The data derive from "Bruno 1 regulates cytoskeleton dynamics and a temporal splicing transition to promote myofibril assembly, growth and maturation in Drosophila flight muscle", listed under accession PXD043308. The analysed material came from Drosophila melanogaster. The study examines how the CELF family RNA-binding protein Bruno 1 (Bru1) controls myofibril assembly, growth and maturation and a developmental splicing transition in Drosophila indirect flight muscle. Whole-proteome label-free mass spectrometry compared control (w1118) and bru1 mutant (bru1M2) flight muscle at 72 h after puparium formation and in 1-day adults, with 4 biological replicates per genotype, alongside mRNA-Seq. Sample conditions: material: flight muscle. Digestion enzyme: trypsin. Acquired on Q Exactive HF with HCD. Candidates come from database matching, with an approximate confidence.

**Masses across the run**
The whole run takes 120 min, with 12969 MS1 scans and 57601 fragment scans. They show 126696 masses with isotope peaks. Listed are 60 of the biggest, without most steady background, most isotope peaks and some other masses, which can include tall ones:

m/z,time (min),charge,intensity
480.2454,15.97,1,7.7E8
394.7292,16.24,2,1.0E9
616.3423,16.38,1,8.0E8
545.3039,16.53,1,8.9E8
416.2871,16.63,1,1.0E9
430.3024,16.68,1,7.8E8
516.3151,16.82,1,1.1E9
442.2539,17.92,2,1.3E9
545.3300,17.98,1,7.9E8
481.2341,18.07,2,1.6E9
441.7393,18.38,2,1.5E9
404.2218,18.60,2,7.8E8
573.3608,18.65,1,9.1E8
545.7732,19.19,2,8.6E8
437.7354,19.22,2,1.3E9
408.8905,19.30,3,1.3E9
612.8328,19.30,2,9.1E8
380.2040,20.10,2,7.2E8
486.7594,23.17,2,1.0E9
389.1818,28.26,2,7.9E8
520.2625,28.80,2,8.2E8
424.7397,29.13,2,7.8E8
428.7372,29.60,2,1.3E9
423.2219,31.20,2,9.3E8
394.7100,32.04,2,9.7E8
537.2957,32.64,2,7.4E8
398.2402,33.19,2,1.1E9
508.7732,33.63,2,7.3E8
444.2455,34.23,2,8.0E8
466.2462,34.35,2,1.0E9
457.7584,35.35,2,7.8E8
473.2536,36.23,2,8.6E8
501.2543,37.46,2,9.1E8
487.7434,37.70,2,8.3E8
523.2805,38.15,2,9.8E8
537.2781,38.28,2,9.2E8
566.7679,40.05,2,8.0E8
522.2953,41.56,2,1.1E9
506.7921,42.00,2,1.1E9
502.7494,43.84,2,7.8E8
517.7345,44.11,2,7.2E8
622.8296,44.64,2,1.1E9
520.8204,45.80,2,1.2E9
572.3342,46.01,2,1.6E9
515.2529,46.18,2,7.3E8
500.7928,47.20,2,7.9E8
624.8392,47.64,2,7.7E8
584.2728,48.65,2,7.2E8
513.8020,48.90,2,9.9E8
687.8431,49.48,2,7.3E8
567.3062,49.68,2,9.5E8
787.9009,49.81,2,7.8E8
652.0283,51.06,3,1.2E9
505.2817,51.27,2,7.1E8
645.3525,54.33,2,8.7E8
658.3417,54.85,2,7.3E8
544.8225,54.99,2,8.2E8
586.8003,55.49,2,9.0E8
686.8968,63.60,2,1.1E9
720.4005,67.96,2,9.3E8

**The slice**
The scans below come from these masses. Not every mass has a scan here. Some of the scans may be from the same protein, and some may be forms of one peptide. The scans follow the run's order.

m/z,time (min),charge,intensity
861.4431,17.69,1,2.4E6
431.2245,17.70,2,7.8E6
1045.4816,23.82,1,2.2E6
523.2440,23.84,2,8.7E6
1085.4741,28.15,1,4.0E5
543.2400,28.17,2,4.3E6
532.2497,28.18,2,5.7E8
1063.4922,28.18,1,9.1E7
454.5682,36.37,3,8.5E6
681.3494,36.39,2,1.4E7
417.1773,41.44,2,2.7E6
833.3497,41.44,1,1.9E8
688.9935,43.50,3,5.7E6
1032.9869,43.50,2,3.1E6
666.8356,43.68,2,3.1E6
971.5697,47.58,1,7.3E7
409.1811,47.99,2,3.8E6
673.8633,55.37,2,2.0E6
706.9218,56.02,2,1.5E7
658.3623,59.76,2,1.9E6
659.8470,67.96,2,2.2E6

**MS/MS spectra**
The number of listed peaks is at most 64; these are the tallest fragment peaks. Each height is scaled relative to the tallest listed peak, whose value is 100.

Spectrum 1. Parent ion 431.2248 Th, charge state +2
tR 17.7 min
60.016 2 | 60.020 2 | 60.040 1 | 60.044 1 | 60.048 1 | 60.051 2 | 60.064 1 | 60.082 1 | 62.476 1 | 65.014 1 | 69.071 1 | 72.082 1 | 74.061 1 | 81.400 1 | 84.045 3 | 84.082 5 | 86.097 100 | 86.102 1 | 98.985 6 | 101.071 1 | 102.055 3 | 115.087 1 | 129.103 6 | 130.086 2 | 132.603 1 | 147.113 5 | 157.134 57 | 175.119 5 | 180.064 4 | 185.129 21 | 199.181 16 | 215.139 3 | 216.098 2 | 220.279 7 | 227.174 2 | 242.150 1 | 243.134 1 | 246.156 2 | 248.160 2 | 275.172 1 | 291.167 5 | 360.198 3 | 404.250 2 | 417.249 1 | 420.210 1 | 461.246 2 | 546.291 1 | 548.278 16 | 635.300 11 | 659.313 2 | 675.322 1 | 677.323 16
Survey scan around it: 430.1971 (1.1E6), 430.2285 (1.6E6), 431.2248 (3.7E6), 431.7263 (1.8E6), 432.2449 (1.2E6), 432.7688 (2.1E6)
Shortlist:
1. ALESTNAR	almost certain
From: Large ribosomal subunit protein eL30 (B5RIJ9)
What each peak is:
- immonium S, 60.04
- immonium T, 74.06
- immonium E-H2O, 84.05
- immonium L/I, 86.10
- immonium E, 102.06
- a2+, 157.13
- y1+, 175.12
- b2+, 185.13
- internal-LE-CO, 215.14
- internal-TN, 216.10
- internal-LE, 243.13
- y2+, 246.16
- y3+, 360.20
- y4+, 461.25
- y5+, 548.28
- y6-H2O+, 659.31
- y6+, 677.32

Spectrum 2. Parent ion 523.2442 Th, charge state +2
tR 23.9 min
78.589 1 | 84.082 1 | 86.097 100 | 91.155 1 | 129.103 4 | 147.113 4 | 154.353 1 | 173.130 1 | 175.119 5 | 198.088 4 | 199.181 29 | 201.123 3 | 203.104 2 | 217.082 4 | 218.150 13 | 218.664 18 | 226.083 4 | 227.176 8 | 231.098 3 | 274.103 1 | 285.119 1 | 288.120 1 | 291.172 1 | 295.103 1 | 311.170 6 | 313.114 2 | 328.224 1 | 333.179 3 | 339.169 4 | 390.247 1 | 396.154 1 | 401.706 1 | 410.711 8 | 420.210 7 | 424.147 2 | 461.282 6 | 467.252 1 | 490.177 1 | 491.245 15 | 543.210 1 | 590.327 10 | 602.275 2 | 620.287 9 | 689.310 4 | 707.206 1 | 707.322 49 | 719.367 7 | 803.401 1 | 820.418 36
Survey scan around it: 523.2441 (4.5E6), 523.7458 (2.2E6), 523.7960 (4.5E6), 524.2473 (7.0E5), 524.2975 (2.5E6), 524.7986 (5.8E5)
Shortlist:
1. D[Dehydrated]GAISEASDAK	highly likely
From: ATP synthase subunit alpha, mitochondrial (blw, P35381)
What each peak is:
- immonium K-NH3, 84.08
- immonium L/I, 86.10
- y1-H2O+, 129.10
- y1+, 147.11
- a3+, 198.09
- y2-NH3+, 201.12
- internal-SE, 217.08
- y2+, 218.15
- b3+, 226.08
- internal-ASD, 274.10
- internal-SEA, 288.12
- a4+, 311.17
- y3+, 333.18
- b4+, 339.17
- y8-H2O++, 401.71
- y8++, 410.71
- y4+, 420.21
- y5+, 491.25
- y6-H2O+, 602.28
- y6+, 620.29
- y7-H2O+, 689.31
- y7+, 707.32
- y8+, 820.42

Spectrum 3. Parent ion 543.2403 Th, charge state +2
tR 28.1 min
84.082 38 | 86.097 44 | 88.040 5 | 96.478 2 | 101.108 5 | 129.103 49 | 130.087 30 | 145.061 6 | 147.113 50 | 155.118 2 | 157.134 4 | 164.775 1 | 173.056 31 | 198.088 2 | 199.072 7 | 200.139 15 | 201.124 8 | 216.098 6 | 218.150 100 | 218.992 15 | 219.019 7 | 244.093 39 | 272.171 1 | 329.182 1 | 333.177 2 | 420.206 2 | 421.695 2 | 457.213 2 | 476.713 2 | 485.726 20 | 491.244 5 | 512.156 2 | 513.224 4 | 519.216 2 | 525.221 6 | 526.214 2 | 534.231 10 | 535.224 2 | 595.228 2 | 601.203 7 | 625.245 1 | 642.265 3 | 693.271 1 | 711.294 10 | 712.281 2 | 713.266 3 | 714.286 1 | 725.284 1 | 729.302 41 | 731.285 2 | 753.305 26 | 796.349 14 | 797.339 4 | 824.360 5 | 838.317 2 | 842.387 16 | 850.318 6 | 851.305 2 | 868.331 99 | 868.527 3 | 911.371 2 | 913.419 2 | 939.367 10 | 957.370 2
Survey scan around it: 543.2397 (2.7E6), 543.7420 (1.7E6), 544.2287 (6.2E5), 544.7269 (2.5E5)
Against scan 2, this peptide measures about 39.99 Da heavier. The peaks in common include scan 2's y1+, y2+, y3+, y4+ and y5+.
Shortlist:
1. DGAISEASDAK and a sodium ion in place of a proton (+21.982 Da), position not fixed by the fragments	highly likely
From: ATP synthase subunit alpha, mitochondrial (blw, P35381)
What each peak is:
- immonium K-NH3, 84.08
- immonium L/I, 86.10
- a1+, 88.04
- immonium K, 101.11
- y1-H2O+, 129.10
- y1-NH3+, 130.09
- a2+, 145.06
- y1+, 147.11
- b2+, 173.06
- y2-H2O+, 200.14
- y2-NH3+, 201.12
- a3+, 216.10
- y2+, 218.15
- b3+, 244.09
- internal-GAIS, 329.18
- y3+, 333.18
- y4+, 420.21
- y8++, 421.70
- y9++, 457.21
- y10++, 485.73
- y5+, 491.24
- parent-H2O++, 534.23
- b6+, 595.23
- y6-NH3+, 625.25
- y6+, 642.27
- y7-H2O+, 711.29
- y7-NH3+, 712.28
- y7+, 729.30
- b8+, 753.31
- y8+, 842.39
- b9-H2O+, 850.32
- b9+, 868.33
- a10+, 911.37
- y9+, 913.42
- b10+, 939.37

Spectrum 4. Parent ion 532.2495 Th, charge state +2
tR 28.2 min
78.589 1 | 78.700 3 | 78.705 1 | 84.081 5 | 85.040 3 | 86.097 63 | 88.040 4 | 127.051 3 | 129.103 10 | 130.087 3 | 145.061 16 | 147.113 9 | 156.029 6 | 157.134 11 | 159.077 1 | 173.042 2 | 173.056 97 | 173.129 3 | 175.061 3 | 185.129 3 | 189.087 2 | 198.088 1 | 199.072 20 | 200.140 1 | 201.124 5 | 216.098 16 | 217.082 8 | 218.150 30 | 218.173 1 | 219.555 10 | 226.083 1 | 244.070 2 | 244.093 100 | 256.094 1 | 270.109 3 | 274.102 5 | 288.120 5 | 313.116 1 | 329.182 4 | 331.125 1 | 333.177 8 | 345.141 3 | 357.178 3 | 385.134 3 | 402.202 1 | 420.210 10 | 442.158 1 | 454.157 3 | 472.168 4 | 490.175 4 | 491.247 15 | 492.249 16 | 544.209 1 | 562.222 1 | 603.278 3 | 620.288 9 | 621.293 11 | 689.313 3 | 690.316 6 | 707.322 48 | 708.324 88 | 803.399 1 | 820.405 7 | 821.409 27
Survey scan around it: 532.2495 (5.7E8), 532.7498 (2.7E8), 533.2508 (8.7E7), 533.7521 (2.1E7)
Against scan 2, the neutral mass is about 18.01 Da heavier. Recurring here: that scan's y1+, y2+, y3+, y4+, y5+, y6+, y7+ and y8+. Moved by the same mass: scan 2's b3+ to 244.09, b4+ to 357.18.
Shortlist:
1. DGAISEASDAK	almost certain
From: ATP synthase subunit alpha, mitochondrial (blw, P35381)
What each peak is:
- immonium K-NH3, 84.08
- immonium L/I, 86.10
- a1+, 88.04
- y1-H2O+, 129.10
- y1-NH3+, 130.09
- a2+, 145.06
- y1+, 147.11
- internal-AI-CO, 157.13
- internal-AS, 159.08
- b2+, 173.06
- internal-AI, 185.13
- internal-SE-CO, 189.09
- internal-SE-H2O, 199.07
- y2-H2O+, 200.14
- y2-NH3+, 201.12
- a3+, 216.10
- internal-SE, 217.08
- y2+, 218.15
- b3-H2O+, 226.08
- b3+, 244.09
- internal-ASD-H2O, 256.09
- internal-SEA-H2O, 270.11
- internal-ASD, 274.10
- internal-SEA, 288.12
- a4+, 329.18
- y3+, 333.18
- internal-ASDA, 345.14
- b4+, 357.18
- y4-H2O+, 402.20
- y4+, 420.21
- y5+, 491.25
- y6+, 620.29
- y7-H2O+, 689.31
- y7+, 707.32
- y8+, 820.41

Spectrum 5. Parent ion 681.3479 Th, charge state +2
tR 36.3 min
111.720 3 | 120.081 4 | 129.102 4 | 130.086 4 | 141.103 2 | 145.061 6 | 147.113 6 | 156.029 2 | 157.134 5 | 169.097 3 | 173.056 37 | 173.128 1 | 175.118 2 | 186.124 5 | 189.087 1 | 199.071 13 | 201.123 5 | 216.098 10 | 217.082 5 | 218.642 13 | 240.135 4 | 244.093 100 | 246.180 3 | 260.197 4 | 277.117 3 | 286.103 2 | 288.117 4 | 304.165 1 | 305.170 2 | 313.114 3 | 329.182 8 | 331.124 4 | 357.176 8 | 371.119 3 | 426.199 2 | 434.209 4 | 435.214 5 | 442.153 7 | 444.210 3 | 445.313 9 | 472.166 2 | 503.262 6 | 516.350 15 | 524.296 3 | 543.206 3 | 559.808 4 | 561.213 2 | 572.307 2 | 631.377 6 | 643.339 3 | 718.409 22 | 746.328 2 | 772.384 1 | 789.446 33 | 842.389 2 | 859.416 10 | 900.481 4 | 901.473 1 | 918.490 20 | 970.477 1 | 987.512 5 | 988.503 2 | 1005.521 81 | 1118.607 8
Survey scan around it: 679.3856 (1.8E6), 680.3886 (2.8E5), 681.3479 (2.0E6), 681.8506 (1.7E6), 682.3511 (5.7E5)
Against scan 4, the neutral mass is about 298.20 Da heavier. Shared peaks include that scan's b2+, b3+, b4+ and y1+. Moved by the same mass: that scan's y2+ to 516.35 (y4+ here), y3+ to 631.38 (y5+ here), y4+ to 718.41 (y6+ here), y5+ to 789.45 (y7+ here), y6+ to 918.49 (y8+ here).
Shortlist:
1. DGAISEASDAK[Carbamidomethyl]LK	highly likely
From: ATP synthase subunit alpha, mitochondrial (blw, P35381)
What each peak is:
- y1-H2O+, 129.10
- y1-NH3+, 130.09
- a2+, 145.06
- y1+, 147.11
- b2+, 173.06
- internal-IS-CO, 173.13
- internal-SE-CO, 189.09
- internal-SE-H2O, 199.07
- internal-IS, 201.12
- a3+, 216.10
- internal-SE, 217.08
- b3+, 244.09
- y2+, 260.20
- internal-SEA, 288.12
- a4+, 329.18
- b4+, 357.18
- b5-H2O+, 426.20
- b5+, 444.21
- y3+, 445.31
- y9++, 503.26
- y4+, 516.35
- y10++, 559.81
- y5+, 631.38
- y6+, 718.41
- y7+, 789.45
- y8-H2O+, 900.48
- y8+, 918.49
- y9-H2O+, 987.51
- y9-NH3+, 988.50
- y9+, 1005.52
- y10+, 1118.61

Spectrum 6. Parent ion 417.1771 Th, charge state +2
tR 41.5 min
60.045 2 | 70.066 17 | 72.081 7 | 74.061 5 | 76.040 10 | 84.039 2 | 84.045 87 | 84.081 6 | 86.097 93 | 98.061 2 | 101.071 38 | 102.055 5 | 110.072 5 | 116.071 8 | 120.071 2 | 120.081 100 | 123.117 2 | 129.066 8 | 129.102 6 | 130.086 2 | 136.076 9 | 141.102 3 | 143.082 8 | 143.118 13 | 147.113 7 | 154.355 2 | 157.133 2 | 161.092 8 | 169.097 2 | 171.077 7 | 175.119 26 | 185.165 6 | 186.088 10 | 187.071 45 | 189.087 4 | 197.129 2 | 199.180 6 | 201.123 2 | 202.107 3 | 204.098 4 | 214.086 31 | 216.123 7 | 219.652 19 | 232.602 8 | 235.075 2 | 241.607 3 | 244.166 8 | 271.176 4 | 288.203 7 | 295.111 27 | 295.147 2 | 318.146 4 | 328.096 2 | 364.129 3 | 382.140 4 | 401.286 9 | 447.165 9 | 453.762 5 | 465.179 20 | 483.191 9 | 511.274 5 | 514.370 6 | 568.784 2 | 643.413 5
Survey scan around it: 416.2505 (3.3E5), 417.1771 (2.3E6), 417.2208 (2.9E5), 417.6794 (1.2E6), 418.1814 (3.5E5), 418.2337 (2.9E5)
Shortlist:
1. FM[Oxidation]STFQG	almost certain
From: ATP synthase subunit alpha, mitochondrial (blw, P35381)
What each peak is:
- immonium S, 60.05
- immonium T, 74.06
- y1+, 76.04
- immonium Q-NH3, 84.05
- immonium Q, 101.07
- immonium F, 120.08
- y2-H2O+, 186.09
- y2-NH3+, 187.07
- y2+, 204.10
- b2+, 295.11
- b3-CH4SO+, 318.15
- b3-H2O+, 364.13
- b3+, 382.14
- b4-H2O+, 465.18
- b4+, 483.19

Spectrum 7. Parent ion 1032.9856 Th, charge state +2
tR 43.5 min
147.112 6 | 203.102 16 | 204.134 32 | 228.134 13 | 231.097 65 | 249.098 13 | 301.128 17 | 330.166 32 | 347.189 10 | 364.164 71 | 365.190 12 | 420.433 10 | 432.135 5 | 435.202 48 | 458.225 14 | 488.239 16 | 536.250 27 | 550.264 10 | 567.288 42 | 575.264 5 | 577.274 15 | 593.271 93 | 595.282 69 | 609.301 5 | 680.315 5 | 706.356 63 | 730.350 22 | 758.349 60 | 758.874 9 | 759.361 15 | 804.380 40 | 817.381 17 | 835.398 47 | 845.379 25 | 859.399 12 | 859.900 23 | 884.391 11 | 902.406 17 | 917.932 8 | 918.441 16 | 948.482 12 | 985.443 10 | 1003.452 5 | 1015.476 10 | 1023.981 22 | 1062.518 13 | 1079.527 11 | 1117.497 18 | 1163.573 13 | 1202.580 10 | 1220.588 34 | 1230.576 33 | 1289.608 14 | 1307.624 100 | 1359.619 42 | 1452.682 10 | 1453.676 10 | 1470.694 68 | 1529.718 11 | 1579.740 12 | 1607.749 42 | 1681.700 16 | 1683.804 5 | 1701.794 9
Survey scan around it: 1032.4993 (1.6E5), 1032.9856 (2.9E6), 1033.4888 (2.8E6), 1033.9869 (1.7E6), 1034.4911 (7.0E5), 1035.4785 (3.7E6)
Shortlist:
1. TEVQHYSGTNIELGTAC[Carbamidomethyl]GK	almost certain
From: Large ribosomal subunit protein eL30 (B5RIJ9)
What each peak is:
- y1+, 147.11
- a2+, 203.10
- y2+, 204.13
- internal-VQ, 228.13
- b2+, 231.10
- internal-HY, 301.13
- b3+, 330.17
- y3+, 364.16
- y4+, 435.20
- b4+, 458.23
- y5+, 536.25
- a5+, 567.29
- y6-H2O+, 575.26
- b5-H2O+, 577.27
- y6+, 593.27
- b5+, 595.28
- b12++, 680.32
- y7+, 706.36
- a6+, 730.35
- b6+, 758.35
- y15++, 804.38
- y8-H2O+, 817.38
- y8+, 835.40
- b7+, 845.38
- y16-H2O++, 859.40
- y16-NH3++, 859.90
- b8-H2O+, 884.39
- b8+, 902.41
- y17++, 917.93
- y17++ isotope, 918.44
- y9+, 948.48
- b9-H2O+, 985.44
- b9+, 1003.45
- parent-H2O++, 1023.98
- y10+, 1062.52
- b10+, 1117.50
- y11+, 1163.57
- y12-H2O+, 1202.58
- y12+, 1220.59
- b11+, 1230.58
- y13-H2O+, 1289.61
- y13+, 1307.62
- b12+, 1359.62
- y14-H2O+, 1452.68
- y14-NH3+, 1453.68
- y14+, 1470.69
- b14+, 1529.72
- y15+, 1607.75
- b16-H2O+, 1683.80
- b16+, 1701.79

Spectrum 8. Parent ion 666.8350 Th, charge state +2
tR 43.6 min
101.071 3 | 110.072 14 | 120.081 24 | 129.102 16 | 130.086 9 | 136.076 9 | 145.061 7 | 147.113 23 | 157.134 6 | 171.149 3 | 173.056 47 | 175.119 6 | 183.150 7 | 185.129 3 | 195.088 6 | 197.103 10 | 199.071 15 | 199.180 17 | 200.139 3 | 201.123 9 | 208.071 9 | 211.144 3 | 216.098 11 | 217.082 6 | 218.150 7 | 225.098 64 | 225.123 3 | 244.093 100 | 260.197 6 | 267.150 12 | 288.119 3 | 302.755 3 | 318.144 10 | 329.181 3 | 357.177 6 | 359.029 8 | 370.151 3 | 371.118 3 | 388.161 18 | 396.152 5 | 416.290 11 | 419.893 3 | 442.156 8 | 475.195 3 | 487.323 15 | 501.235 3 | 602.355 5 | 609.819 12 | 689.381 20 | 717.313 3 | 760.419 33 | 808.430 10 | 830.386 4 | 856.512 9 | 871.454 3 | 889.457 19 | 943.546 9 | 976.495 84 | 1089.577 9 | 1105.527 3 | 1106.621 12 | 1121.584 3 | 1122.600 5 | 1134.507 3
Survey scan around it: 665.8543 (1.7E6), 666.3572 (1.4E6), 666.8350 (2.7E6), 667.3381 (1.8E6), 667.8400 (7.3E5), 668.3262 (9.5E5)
Relative to scan 5, this peptide measures about 29.03 Da lighter. Shared peaks include that scan's b2+, b3+, b4+, y1+ and y2+. Shifted by that mass: that scan's y3+ to 416.29, y4+ to 487.32, y5+ to 602.36, y6+ to 689.38, y7+ to 760.42.
Shortlist:
1. DGAISEASDAK[Formyl]LK	highly likely
From: ATP synthase subunit alpha, mitochondrial (blw, P35381)
What each peak is:
- y1-H2O+, 129.10
- y1-NH3+, 130.09
- a2+, 145.06
- y1+, 147.11
- internal-AI-CO, 157.13
- b2+, 173.06
- internal-AI, 185.13
- internal-SE-H2O, 199.07
- internal-IS, 201.12
- a3+, 216.10
- internal-SE, 217.08
- b3+, 244.09
- y2+, 260.20
- internal-SEA, 288.12
- a4+, 329.18
- b4+, 357.18
- y3+, 416.29
- y4+, 487.32
- y5+, 602.36
- y6+, 689.38
- y7+, 760.42
- y8-H2O+, 871.45
- y8+, 889.46
- y9+, 976.50
- y10+, 1089.58

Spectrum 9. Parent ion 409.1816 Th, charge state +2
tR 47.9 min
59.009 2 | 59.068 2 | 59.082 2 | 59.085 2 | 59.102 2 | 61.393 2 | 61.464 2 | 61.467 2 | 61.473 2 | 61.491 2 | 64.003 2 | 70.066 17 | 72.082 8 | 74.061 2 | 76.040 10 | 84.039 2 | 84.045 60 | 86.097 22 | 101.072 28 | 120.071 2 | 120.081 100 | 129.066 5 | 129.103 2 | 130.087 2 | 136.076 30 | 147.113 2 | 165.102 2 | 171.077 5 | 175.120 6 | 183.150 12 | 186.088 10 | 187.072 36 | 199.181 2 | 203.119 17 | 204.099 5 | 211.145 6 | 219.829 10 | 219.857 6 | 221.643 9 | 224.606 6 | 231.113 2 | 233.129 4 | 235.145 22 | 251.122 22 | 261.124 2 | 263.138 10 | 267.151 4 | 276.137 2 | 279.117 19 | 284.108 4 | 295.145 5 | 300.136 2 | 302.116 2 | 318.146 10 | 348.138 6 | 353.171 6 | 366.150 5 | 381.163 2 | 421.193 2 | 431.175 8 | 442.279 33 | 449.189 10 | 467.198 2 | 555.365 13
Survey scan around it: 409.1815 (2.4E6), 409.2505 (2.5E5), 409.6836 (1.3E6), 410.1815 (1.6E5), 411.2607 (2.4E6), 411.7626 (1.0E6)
Relative to scan 6, the neutral mass is about 15.99 Da lighter. Recurring here: scan 6's y1+ and y2+. Moved by the same mass: scan 6's b2+ to 279.12, b3+ to 366.15, b4+ to 467.20.
Shortlist:
1. FMSTFQG	highly likely
From: ATP synthase subunit alpha, mitochondrial (blw, P35381)
What each peak is:
- immonium T, 74.06
- y1+, 76.04
- immonium Q-NH3, 84.05
- immonium Q, 101.07
- immonium F, 120.08
- y2-H2O+, 186.09
- y2-NH3+, 187.07
- y2+, 204.10
- a2+, 251.12
- b2+, 279.12
- b3-H2O+, 348.14
- b3+, 366.15
- b4-H2O+, 449.19
- b4+, 467.20

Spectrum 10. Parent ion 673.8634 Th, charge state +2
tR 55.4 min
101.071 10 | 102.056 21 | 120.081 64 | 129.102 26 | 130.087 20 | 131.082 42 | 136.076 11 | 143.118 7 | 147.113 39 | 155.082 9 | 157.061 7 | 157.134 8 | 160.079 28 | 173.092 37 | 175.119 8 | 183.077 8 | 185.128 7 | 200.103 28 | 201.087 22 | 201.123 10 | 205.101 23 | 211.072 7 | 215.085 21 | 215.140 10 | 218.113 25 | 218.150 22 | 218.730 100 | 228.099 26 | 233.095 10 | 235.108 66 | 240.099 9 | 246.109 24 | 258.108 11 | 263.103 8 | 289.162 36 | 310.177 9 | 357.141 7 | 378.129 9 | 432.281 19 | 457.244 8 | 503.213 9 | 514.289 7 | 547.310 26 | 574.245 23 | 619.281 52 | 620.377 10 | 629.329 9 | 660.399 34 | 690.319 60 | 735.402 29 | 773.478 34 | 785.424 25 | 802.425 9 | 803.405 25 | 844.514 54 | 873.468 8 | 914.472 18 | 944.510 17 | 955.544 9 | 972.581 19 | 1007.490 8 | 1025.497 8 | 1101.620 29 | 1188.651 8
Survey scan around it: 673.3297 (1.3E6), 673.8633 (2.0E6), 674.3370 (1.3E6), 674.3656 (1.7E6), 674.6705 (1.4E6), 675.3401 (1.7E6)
Shortlist:
1. [Carbamidomethyl]-TSEQALLDTIAK	highly likely
From: ATP synthase subunit alpha, mitochondrial (blw, P35381)
What each peak is:
- immonium Q, 101.07
- immonium E, 102.06
- y1-H2O+, 129.10
- y1-NH3+, 130.09
- a1+, 131.08
- y1+, 147.11
- y2-NH3+, 201.12
- a2+, 218.11
- y2+, 218.15
- b2-H2O+, 228.10
- b2+, 246.11
- b3-H2O+, 357.14
- y4+, 432.28
- b4+, 503.21
- y5+, 547.31
- b5+, 574.25
- y6+, 660.40
- y7+, 773.48
- y8+, 844.51
- y9-NH3+, 955.54
- y9+, 972.58
- y10+, 1101.62
- y11+, 1188.65

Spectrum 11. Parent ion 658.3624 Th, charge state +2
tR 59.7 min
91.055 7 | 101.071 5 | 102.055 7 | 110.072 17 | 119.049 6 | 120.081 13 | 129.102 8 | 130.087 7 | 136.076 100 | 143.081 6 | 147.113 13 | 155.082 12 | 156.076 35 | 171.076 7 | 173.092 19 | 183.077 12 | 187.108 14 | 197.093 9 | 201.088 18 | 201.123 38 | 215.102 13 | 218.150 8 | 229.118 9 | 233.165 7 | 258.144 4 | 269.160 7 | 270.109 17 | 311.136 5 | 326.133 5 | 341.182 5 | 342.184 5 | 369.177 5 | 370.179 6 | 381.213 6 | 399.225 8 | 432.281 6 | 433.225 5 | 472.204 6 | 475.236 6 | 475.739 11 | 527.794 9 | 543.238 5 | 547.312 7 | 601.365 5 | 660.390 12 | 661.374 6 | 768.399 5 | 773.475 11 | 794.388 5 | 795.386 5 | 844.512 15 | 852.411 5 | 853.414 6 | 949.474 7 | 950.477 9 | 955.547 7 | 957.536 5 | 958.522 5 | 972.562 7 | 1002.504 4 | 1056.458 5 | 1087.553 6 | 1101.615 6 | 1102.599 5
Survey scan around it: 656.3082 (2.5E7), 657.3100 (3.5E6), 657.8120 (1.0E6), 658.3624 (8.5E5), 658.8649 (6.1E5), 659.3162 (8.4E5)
Against scan 10, the neutral mass is about 31.00 Da lighter. The peaks in common include scan 10's y2+, y4+, y5+, y6+, y7+, y8+, y9+ and y10+. Moved by the same mass: scan 10's b2+ to 215.10, b4+ to 472.20, b5+ to 543.24.
Shortlist:
1. [Delta:H(2)C(2)]-TSEQALLDTIAK	more likely than not
From: ATP synthase subunit alpha, mitochondrial (blw, P35381), if the peptide is right
What each peak is:
- immonium Q, 101.07
- immonium E, 102.06
- y1-H2O+, 129.10
- y1-NH3+, 130.09
- y1+, 147.11
- a2+, 187.11
- b2-H2O+, 197.09
- y2-NH3+, 201.12
- b2+, 215.10
- y2+, 218.15
- b3-H2O+, 326.13
- y4+, 432.28
- b4+, 472.20
- b5+, 543.24
- y5+, 547.31
- y6+, 660.39
- y7+, 773.48
- y8+, 844.51
- y9-NH3+, 955.55
- y9+, 972.56
- y10+, 1101.62

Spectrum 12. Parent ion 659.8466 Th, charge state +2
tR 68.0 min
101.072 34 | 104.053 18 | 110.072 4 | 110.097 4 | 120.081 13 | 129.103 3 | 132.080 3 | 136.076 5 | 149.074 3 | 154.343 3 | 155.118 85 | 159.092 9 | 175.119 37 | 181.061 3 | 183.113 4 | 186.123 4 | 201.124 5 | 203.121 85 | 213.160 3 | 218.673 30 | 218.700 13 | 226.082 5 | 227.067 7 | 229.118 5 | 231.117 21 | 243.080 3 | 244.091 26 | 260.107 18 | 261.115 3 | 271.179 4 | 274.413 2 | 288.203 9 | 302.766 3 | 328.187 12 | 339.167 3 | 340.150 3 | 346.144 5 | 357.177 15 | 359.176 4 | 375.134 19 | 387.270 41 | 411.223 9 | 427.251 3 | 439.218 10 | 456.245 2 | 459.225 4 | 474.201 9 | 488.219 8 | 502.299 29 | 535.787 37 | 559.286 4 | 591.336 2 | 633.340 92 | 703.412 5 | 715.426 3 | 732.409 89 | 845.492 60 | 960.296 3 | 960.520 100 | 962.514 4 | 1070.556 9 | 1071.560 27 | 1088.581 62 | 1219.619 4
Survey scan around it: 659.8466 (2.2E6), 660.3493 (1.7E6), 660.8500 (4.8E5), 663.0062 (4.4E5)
Shortlist:
1. VMQDLVMDVLR	almost certain
From: Coatomer subunit beta (betaCOP, P45437)
What each peak is:
- immonium Q, 101.07
- immonium M, 104.05
- y1+, 175.12
- internal-DL-CO, 201.12
- a2+, 203.12
- internal-LV, 213.16
- internal-DL, 229.12
- b2+, 231.12
- internal-QD, 244.09
- internal-MQ, 260.11
- y2-NH3+, 271.18
- y2+, 288.20
- internal-DLV, 328.19
- internal-VMD, 346.14
- internal-QDL, 357.18
- b3+, 359.18
- internal-MQD, 375.13
- y3+, 387.27
- internal-QDLV, 456.25
- internal-DLVM, 459.23
- b4+, 474.20
- internal-MQDL, 488.22
- y4+, 502.30
- y9-H2O++, 535.79
- y5+, 633.34
- y6+, 732.41
- y7+, 845.49
- y8+, 960.52
- y9-NH3+, 1071.56
- y9+, 1088.58
- y10+, 1219.62

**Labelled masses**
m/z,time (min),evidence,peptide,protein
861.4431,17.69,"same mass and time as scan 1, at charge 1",ALESTNAR,Large ribosomal subunit protein eL30 (B5RIJ9)
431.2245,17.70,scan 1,ALESTNAR,Large ribosomal subunit protein eL30 (B5RIJ9)
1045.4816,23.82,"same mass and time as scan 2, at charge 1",D[Dehydrated]GAISEASDAK,blw
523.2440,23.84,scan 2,D[Dehydrated]GAISEASDAK,blw
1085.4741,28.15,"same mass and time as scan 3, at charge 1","DGAISEASDAK, carrying a sodium ion in place of a proton (+21.982 Da) at an undetermined site",blw
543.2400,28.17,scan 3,DGAISEASDAK with a sodium ion in place of a proton (+21.982 Da); the site is not settled,blw
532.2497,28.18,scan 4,DGAISEASDAK,blw
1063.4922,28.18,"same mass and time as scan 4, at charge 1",DGAISEASDAK,blw
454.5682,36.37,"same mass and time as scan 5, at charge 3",DGAISEASDAK[Carbamidomethyl]LK,blw
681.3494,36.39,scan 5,DGAISEASDAK[Carbamidomethyl]LK,blw
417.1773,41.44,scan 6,FM[Oxidation]STFQG,blw
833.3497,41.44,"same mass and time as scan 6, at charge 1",FM[Oxidation]STFQG,blw
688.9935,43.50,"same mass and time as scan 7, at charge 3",TEVQHYSGTNIELGTAC[Carbamidomethyl]GK,Large ribosomal subunit protein eL30 (B5RIJ9)
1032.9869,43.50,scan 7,TEVQHYSGTNIELGTAC[Carbamidomethyl]GK,Large ribosomal subunit protein eL30 (B5RIJ9)
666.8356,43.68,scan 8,DGAISEASDAK[Formyl]LK,blw
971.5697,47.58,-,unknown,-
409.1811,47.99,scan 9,FMSTFQG,blw
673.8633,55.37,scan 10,[Carbamidomethyl]-TSEQALLDTIAK,blw
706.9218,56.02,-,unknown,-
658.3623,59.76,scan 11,[Delta:H(2)C(2)]-TSEQALLDTIAK (uncertain),"blw, if the peptide is right"
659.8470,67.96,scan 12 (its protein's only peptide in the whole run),VMQDLVMDVLR,betaCOP (rests on one peptide)

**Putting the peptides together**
- Scans 1 and 7: 2 peptides of Large ribosomal subunit protein eL30 (B5RIJ9). These scans cover residues 29-36 and 88-106 of its 130 residues.
- Scans 2, 3, 4, 5, 6, 8, 9 and 10: 4 peptides of ATP synthase subunit alpha, mitochondrial (blw, P35381). These scans cover residues 516-540 and 546-552 of its 552 residues. Scan 11 may belong here too.